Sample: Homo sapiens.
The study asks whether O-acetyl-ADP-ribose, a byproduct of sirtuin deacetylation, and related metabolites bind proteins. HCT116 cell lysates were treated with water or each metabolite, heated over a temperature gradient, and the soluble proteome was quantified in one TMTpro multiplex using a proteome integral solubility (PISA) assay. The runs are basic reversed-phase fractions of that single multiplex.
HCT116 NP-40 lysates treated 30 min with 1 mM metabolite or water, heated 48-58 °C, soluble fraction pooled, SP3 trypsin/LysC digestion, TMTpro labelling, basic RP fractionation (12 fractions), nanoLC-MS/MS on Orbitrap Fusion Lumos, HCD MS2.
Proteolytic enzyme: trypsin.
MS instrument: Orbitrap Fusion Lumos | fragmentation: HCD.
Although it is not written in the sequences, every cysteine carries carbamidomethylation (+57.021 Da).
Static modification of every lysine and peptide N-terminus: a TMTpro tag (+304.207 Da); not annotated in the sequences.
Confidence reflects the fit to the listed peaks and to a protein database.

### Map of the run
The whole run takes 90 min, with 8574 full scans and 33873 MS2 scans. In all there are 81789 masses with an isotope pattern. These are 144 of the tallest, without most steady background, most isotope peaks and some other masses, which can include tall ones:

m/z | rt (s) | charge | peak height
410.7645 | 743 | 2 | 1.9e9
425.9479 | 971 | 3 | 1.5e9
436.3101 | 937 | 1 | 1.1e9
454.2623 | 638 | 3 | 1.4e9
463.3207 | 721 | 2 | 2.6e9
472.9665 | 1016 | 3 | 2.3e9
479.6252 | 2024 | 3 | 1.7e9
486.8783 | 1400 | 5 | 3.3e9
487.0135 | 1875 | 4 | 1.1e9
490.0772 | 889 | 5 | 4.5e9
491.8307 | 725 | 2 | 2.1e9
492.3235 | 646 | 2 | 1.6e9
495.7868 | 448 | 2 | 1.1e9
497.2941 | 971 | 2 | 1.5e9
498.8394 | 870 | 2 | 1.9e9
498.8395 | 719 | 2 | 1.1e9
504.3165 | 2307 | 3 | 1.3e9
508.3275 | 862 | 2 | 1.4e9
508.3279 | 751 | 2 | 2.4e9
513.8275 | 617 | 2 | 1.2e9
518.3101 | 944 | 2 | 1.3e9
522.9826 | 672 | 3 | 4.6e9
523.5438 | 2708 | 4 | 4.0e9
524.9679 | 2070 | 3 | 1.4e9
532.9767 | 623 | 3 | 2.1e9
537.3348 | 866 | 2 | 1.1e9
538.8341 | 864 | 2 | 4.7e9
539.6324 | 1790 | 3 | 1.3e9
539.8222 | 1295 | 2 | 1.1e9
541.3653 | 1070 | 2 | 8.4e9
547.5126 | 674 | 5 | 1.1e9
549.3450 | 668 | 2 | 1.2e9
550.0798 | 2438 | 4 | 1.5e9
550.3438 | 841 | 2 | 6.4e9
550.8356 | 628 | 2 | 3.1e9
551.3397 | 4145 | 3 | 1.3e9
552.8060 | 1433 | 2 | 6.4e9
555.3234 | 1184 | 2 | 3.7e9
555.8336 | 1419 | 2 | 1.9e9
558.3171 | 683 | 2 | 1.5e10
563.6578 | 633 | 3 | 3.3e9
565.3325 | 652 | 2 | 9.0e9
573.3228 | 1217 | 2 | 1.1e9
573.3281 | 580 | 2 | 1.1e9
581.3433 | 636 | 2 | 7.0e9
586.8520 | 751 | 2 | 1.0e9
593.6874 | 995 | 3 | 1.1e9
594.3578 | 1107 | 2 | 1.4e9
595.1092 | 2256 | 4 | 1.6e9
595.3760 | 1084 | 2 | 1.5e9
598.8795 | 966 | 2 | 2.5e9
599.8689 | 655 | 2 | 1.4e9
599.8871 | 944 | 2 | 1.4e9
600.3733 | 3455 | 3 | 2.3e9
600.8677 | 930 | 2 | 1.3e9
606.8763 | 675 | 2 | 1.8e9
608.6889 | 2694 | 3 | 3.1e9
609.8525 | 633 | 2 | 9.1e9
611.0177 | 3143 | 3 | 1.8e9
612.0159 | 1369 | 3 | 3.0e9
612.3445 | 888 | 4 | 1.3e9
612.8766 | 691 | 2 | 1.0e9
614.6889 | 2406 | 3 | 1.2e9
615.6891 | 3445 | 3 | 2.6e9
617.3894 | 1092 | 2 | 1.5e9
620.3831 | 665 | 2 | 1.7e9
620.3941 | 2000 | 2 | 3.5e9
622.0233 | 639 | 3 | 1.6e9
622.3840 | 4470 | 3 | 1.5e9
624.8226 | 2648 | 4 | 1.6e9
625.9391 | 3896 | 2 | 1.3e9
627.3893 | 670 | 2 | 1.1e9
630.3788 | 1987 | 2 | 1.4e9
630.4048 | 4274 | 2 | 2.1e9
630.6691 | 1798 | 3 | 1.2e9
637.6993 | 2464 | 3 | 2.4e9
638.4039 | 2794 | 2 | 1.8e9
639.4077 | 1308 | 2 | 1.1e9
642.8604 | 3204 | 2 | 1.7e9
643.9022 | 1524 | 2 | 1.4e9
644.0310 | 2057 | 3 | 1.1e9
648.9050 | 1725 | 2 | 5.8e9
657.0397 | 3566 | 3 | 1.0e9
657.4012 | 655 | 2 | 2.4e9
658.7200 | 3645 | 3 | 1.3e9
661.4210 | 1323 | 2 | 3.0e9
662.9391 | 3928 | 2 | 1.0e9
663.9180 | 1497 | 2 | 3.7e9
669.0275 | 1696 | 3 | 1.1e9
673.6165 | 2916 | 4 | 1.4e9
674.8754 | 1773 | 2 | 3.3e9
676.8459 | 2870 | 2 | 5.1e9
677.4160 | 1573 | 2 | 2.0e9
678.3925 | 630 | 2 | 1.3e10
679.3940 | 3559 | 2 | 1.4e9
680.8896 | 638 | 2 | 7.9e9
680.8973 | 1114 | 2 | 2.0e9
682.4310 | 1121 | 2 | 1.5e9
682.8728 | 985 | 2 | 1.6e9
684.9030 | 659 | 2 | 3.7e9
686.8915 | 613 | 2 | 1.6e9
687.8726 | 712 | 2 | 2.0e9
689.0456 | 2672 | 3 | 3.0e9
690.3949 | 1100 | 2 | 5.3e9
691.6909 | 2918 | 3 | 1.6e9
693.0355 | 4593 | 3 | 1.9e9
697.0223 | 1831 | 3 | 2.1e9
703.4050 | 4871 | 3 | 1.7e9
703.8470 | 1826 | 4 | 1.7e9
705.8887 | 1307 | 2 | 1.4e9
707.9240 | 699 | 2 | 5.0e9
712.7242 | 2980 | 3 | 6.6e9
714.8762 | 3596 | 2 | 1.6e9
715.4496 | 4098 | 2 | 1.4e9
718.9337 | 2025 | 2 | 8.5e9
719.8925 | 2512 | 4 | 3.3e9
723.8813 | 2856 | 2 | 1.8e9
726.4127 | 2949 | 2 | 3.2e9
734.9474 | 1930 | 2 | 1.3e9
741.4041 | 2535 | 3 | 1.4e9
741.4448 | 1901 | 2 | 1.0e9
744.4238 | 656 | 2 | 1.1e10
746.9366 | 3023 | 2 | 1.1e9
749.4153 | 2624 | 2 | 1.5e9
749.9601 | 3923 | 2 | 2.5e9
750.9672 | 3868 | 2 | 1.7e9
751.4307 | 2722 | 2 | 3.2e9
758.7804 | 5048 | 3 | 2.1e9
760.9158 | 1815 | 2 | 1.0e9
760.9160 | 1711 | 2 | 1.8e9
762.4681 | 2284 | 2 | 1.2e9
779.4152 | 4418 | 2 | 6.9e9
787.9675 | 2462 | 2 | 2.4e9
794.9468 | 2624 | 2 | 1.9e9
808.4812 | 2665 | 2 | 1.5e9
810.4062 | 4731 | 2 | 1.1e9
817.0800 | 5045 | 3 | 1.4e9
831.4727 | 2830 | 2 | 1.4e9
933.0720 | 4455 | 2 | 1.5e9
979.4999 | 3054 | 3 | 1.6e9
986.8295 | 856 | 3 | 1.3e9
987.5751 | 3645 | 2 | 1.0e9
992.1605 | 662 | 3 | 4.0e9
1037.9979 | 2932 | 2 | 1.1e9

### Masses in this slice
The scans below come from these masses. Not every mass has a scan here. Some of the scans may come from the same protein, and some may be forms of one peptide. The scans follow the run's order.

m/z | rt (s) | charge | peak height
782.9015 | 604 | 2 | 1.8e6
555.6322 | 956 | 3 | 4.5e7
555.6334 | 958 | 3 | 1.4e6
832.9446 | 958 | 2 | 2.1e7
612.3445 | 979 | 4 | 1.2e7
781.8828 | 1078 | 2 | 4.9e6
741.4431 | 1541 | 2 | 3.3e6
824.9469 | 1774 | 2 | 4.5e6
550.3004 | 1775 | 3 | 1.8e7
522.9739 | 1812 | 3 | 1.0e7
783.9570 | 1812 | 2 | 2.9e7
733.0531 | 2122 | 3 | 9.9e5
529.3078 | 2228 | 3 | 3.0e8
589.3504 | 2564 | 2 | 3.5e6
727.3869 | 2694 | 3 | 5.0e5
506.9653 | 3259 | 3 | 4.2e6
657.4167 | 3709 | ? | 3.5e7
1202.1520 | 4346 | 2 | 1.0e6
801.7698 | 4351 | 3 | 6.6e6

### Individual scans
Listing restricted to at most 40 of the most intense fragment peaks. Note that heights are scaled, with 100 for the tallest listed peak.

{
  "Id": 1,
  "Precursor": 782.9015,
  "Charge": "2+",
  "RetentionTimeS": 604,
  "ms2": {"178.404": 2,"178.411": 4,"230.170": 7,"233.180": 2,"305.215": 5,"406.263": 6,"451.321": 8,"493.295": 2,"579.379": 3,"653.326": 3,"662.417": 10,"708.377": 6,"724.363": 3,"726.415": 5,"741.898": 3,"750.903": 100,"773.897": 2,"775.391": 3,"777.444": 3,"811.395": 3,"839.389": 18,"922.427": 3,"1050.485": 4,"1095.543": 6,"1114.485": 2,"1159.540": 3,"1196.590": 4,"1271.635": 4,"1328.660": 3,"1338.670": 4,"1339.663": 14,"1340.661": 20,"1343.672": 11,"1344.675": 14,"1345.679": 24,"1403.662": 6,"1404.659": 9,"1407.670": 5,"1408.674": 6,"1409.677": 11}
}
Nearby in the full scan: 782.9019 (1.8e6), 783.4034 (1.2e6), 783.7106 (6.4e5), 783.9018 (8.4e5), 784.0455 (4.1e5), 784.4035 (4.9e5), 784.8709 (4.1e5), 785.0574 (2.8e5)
Fragment matches: 305.215: whole tag, 406.263: b1, 451.321: y1, 493.295: b2, 579.379: y2, 653.326: b3, 662.417: y3-CH4SO, 724.363: b4, 726.415: y3, 750.903: parent-CH4SO++, 773.897: parent-H2O++, 777.444: y4-CH4SO, 811.395: a5, 839.389: b5, 922.427: b6-CH4SO, 1050.485: b7-CH4SO, 1095.543: y7-CH4SO, 1114.485: b7, 1159.540: y7
First choice: TSCADM[+15.9949]QK
Conf.: 99%
Not ruled out: -

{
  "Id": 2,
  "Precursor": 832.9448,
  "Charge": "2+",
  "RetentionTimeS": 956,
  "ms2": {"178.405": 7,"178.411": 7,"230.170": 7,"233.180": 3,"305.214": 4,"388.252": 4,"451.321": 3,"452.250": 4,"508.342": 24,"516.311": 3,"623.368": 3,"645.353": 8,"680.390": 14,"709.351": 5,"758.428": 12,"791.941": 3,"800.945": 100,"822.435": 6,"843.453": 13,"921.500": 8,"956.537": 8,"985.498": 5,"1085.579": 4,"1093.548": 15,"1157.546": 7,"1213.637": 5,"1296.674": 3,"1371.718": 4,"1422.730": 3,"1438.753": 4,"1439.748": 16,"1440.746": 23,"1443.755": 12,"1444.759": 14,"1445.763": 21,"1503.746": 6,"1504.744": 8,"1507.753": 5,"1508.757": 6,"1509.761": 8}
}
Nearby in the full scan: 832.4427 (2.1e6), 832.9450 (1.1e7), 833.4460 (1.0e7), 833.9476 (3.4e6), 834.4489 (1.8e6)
Fragment matches: 305.214: whole tag, 451.321: y1, 452.250: b1, 508.342: y2, 516.311: b2-CH4SO, 623.368: y3, 645.353: b3-CH4SO, 680.390: y4, 709.351: b3, 800.945: parent-CH4SO++, 822.435: b4, 843.453: y5, 921.500: b5-CH4SO, 956.537: y6, 985.498: b5, 1085.579: y7, 1093.548: b7-CH4SO, 1157.546: b7, 1213.637: y8
First choice: M[+15.9949]QELYGDGK
Conf.: 99%
Not ruled out: -

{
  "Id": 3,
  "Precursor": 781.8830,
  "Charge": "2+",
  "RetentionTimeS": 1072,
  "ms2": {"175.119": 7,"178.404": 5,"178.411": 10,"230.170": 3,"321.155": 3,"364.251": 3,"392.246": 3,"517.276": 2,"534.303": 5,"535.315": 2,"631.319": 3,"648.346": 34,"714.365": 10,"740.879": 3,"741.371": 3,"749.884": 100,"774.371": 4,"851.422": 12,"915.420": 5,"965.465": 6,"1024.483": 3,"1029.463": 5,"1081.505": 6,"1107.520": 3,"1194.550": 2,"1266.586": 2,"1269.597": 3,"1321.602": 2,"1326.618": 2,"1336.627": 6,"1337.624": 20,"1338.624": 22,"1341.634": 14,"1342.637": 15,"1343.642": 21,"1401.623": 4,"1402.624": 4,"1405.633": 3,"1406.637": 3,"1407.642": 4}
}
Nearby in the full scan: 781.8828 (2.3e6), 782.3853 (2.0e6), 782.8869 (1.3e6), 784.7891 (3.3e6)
Fragment matches: 175.119: y1, 321.155: y2-NH3, 364.251: a1, 392.246: b1, 517.276: y4-NH3, 534.303: y4, 631.319: y5-NH3, 648.346: y5, 749.884: parent-CH4SO++, 851.422: b5-CH4SO, 915.420: b5, 965.465: b6-CH4SO, 1024.483: y8, 1029.463: b6, 1107.520: y9-CH4SO
First choice: SM[+15.9949]NFDNPVYR
Conf.: 99%
Not ruled out: -

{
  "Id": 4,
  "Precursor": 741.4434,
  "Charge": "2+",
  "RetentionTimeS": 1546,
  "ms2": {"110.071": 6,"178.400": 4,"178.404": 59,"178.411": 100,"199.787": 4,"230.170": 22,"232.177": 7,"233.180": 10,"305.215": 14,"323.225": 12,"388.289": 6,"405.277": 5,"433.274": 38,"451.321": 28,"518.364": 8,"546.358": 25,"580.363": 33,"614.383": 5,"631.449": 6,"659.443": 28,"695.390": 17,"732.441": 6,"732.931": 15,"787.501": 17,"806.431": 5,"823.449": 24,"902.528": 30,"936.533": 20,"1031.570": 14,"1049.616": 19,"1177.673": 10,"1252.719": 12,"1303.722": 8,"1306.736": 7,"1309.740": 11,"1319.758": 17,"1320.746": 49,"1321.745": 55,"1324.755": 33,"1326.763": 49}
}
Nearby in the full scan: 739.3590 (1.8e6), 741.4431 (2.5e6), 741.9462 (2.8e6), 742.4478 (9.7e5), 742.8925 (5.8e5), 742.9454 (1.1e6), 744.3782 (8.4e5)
Fragment matches: 305.215: whole tag, 405.277: a1, 433.274: b1, 451.321: y1, 518.364: a2, 546.358: b2, 580.363: y2, 631.449: a3, 659.443: b3, 695.390: y3, 732.441: parent-H2O++, 732.931: parent-NH3++, 787.501: b4, 823.449: y4, 902.528: b5, 936.533: y5, 1031.570: b6, 1049.616: y6
First choice: QLLQDEK
Conf.: 99%
Not ruled out: -

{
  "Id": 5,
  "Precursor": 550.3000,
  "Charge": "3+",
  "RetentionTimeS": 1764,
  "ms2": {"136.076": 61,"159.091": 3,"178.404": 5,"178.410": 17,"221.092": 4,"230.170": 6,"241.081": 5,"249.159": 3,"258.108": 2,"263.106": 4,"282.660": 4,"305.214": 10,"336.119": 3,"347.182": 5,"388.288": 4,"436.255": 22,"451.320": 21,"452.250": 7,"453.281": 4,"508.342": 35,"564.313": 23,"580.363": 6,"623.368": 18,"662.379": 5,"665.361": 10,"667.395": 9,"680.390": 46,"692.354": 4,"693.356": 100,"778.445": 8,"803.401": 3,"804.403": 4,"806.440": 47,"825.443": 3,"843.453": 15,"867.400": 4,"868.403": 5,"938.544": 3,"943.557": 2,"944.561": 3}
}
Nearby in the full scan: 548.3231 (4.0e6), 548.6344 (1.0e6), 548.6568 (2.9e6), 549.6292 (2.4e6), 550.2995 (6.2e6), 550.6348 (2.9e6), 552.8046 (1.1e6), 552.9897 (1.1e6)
Relative to scan 2, the neutral mass is about 16.00 Da lighter. Shared peaks include scan 2's y1, y2, y3, y4 and y5. Shifted by that mass: that scan's b1 to 436.255, b3 to 693.356, b4 to 806.440.
Fragment matches: 136.076: immonium Y, 221.092: int YG, 258.108: int QE, 305.214: whole tag, 336.119: int YGD, 436.255: b1, 451.320: y1, 508.342: y2, 564.313: b2, 623.368: y3, 662.379: y4-H2O, 665.361: a3, 680.390: y4, 693.356: b3, 778.445: a4, 806.440: b4, 825.443: y5-H2O, 843.453: y5
First choice: MQELYGDGK
Conf.: 99%
Not ruled out: -

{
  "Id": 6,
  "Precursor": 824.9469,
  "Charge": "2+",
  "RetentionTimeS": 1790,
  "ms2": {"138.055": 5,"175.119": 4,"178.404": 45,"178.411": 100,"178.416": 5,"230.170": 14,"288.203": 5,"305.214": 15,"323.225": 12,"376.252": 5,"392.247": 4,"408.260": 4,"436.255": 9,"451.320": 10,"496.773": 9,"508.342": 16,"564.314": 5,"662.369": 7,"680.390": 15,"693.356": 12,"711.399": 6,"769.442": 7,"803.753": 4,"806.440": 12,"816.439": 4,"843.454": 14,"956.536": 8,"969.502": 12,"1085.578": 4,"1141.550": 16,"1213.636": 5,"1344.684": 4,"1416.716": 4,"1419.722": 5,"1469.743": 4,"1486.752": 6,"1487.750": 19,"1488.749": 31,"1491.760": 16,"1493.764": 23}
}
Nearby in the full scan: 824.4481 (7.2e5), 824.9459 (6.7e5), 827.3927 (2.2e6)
Same neutral mass as scan 5, at another charge and at about the same time. The peaks in common include that scan's b1, b2, b3, b4, y1, y2, y4 and y5.
Fragment matches: 305.214: whole tag, 408.260: a1, 436.255: b1, 451.320: y1, 508.342: y2, 564.314: b2, 680.390: y4, 693.356: b3, 806.440: b4, 816.439: parent-NH3++, 843.454: y5, 956.536: y6, 969.502: b5, 1085.578: y7, 1141.550: b7, 1213.636: y8
First choice: MQELYGDGK
Conf.: 99%
Not ruled out: -

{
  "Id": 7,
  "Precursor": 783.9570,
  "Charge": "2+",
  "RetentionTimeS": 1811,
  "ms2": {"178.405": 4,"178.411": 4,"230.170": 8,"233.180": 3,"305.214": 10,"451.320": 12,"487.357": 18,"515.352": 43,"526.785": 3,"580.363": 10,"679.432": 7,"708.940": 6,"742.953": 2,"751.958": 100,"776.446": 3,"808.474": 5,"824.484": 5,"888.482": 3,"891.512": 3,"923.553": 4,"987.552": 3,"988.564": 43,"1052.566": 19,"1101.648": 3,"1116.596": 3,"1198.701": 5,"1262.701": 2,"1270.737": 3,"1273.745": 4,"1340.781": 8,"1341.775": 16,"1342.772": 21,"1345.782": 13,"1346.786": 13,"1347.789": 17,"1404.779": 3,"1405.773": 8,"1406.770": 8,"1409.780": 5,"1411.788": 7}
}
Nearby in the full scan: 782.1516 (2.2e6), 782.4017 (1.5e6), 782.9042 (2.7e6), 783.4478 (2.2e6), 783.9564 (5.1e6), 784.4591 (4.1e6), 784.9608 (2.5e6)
Fragment matches: 305.214: whole tag, 451.320: y1, 487.357: a2, 515.352: b2, 526.785: y6++, 580.363: y2, 679.432: y3, 751.958: parent-CH4SO++, 808.474: y4, 824.484: b5-CH4SO, 888.482: b5, 891.512: y5-CH4SO, 923.553: b6-CH4SO, 987.552: b6, 988.564: y6-CH4SO, 1052.566: y6, 1101.648: y7-CH4SO, 1116.596: b7
First choice: PLPM[+15.9949]EVEK
Conf.: 98%
Not ruled out: -

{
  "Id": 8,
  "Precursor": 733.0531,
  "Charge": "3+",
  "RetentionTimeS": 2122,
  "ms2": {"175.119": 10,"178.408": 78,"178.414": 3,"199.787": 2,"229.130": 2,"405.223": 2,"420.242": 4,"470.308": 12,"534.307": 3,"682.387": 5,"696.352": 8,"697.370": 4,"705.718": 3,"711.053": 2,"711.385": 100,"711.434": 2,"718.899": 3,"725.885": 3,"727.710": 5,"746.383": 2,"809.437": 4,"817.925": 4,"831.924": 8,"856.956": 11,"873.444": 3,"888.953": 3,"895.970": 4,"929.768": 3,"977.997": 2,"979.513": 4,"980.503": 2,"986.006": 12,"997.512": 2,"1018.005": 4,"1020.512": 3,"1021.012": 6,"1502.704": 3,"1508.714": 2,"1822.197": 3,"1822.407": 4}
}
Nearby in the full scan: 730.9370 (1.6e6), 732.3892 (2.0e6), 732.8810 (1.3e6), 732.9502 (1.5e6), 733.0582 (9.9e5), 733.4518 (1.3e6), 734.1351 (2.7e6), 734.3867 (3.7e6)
Fragment matches: 175.119: y1, 420.242: b1, 470.308: y4-CH4SO, 534.307: y4, 682.387: y6-CH4SO, 696.352: b3, 711.385: parent-CH4SO+++, 725.885: b10++, 746.383: y6, 809.437: b4, 831.924: b12++, 856.956: y15-CH4SO++, 888.953: y15++
First choice: DFELASAQQRPDM[+15.9949]VLR as its M+1 isotope
Conf.: 85%
Not ruled out: -

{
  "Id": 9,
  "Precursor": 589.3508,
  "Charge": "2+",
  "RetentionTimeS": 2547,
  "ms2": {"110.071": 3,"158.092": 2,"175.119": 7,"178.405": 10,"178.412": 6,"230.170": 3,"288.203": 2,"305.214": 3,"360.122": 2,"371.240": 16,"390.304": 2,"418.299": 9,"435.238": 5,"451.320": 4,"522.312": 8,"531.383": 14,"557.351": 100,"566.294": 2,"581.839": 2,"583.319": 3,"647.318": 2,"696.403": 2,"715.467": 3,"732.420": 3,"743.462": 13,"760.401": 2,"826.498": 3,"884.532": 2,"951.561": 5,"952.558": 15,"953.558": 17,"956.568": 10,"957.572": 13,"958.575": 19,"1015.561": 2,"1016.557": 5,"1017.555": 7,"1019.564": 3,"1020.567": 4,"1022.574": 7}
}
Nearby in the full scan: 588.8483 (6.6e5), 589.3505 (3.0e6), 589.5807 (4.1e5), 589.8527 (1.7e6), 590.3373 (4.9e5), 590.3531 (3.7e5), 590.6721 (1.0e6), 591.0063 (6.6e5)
Fragment matches: 158.092: y1-NH3, 175.119: y1, 288.203: y2, 305.214: whole tag, 371.240: y3-CH4SO, 390.304: a1, 418.299: b1, 435.238: y3, 531.383: b2, 557.351: parent-CH4SO++, 583.319: y5-CH4SO, 647.318: y5, 696.403: y6-CH4SO, 715.467: a4, 743.462: b4, 760.401: y6, 826.498: b5-CH4SO
First choice: ILPDM[+15.9949]LR
Conf.: 70%
Not ruled out: LLPDM[+15.9949]LR (25%)
The I/L forms fit the peaks equally well.

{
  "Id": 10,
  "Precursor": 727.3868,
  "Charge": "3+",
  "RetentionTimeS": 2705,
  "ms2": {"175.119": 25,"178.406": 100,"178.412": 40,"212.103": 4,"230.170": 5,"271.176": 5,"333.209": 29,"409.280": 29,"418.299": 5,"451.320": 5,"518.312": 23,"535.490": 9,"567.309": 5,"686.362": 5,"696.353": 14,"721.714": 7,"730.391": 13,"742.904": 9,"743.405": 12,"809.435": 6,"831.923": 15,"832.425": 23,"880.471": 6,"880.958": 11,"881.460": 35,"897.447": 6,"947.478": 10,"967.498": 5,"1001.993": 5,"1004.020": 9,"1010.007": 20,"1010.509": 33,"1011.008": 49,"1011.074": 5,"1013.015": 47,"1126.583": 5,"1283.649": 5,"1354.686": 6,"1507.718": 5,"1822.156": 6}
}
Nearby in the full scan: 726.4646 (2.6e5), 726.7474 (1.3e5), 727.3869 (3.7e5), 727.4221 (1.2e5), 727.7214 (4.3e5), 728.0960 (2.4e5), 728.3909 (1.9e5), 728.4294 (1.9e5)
Fragment matches: 175.119: y1, 271.176: y2-NH3, 518.312: y4, 567.309: b2, 686.362: y12++, 696.353: b3, 721.714: parent-NH3+++, 730.391: y6, 742.904: y13++, 743.405: y13++ isotope, 809.435: b4, 831.923: b12++, 832.425: b12++ isotope, 880.471: b5, 880.958: y15++, 897.447: b13++, 967.498: b6, 1283.649: y11-NH3, 1354.686: y12-NH3
First choice: DFELASAQQRPDMVLR
Conf.: 99%
Not ruled out: -

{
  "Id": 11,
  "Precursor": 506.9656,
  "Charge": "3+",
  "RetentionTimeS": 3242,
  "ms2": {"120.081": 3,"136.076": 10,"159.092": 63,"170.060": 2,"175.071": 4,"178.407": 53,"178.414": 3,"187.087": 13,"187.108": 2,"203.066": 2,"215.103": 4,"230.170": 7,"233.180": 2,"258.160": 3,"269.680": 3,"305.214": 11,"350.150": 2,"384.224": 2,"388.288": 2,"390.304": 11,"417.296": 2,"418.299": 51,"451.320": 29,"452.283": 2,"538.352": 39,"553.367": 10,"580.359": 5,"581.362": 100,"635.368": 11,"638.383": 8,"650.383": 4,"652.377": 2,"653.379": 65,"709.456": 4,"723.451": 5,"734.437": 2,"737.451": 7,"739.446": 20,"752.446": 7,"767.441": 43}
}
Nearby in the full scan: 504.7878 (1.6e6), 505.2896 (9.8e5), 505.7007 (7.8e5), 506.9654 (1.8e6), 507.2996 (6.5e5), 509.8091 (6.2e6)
Fragment matches: 136.076: immonium Y, 159.092: immonium W, 175.071: int DS-CO, 187.108: int VD-CO, 203.066: int DS, 215.103: int VD, 269.680: y2++, 305.214: whole tag, 350.150: int YW, 390.304: a1, 418.299: b1, 451.320: y1, 538.352: y2, 553.367: a2, 581.362: b2, 635.368: y3-H2O, 653.379: y3, 734.437: y4-H2O, 739.446: a3, 752.446: y4, 767.441: b3
First choice: LYWVDSK
Conf.: 99%
Not ruled out: -

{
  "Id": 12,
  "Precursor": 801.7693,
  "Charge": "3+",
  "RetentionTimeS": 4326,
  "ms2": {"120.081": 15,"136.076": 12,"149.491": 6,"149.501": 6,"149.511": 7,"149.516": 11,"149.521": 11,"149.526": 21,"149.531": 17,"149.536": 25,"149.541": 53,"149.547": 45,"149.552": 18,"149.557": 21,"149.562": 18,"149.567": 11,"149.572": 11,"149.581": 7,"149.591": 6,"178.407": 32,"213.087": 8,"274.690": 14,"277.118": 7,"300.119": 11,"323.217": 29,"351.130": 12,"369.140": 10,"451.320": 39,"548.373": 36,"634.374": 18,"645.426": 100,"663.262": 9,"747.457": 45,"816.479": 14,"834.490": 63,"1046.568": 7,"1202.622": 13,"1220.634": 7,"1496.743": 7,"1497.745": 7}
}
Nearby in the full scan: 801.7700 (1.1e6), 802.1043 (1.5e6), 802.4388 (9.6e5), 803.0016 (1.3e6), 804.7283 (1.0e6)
Fragment matches: 120.081: immonium F, 136.076: immonium Y, 213.087: int PD, 274.690: y2++, 277.118: int FE, 300.119: int SPD, 323.217: y3++, 451.320: y1, 548.373: y2, 634.374: b3, 645.426: y3, 663.262: int PDSSFE, 747.457: b4, 816.479: b5-H2O, 834.490: b5, 1046.568: b7, 1202.622: b9-H2O, 1220.634: b9, 1496.743: b11, 1497.745: b11 isotope
First choice: DTLLSPDSSFEYVPPK
Conf.: 99%
Not ruled out: -

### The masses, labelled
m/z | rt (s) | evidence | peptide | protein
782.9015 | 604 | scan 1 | TSCADM[+15.9949]QK | KIF4A
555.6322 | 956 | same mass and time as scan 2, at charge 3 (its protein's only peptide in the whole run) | M[+15.9949]QELYGDGK | HTATSF1 (rests on one peptide)
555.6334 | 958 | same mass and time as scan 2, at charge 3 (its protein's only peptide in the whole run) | M[+15.9949]QELYGDGK | HTATSF1 (rests on one peptide)
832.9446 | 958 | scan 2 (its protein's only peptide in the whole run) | M[+15.9949]QELYGDGK | HTATSF1 (rests on one peptide)
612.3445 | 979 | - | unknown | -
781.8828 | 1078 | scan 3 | SM[+15.9949]NFDNPVYR | LRP8
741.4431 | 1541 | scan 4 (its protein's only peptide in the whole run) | QLLQDEK | TAX1BP1 (rests on one peptide)
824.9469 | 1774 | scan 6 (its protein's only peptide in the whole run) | MQELYGDGK | HTATSF1 (rests on one peptide)
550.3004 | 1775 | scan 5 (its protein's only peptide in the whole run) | MQELYGDGK | HTATSF1 (rests on one peptide)
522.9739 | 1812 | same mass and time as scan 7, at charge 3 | PLPM[+15.9949]EVEK | HDGF
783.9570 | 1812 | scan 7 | PLPM[+15.9949]EVEK | HDGF
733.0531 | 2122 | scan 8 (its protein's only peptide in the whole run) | DFELASAQQRPDM[+15.9949]VLR as its M+1 isotope | TBC1D20 (rests on one peptide)
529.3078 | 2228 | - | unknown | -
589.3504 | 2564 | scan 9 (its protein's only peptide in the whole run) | ILPDM[+15.9949]LR (I or L uncertain) | BTAF1 (or a close relative) (rests on one peptide)
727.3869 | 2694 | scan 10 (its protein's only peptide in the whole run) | DFELASAQQRPDMVLR | TBC1D20 (rests on one peptide)
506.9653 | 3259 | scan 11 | LYWVDSK | LRP8 (or a close relative)
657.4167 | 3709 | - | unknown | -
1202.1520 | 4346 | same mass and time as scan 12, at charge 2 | DTLLSPDSSFEYVPPK | KIF4A
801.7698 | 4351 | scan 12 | DTLLSPDSSFEYVPPK | KIF4A

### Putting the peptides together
- Scans 1 and 12: 2 peptides of Chromosome-associated kinesin KIF4A (KIF4A, O95239). These scans cover residues 893-900 and 1009-1024 of its 1232 residues.
- Scans 3 and 11: 2 peptides of Low-density lipoprotein receptor-related protein 8 (LRP8, Q14114). These scans cover residues 598-604 and 858-867 of its 963 residues. 1 of the peptides could also come from a close relative.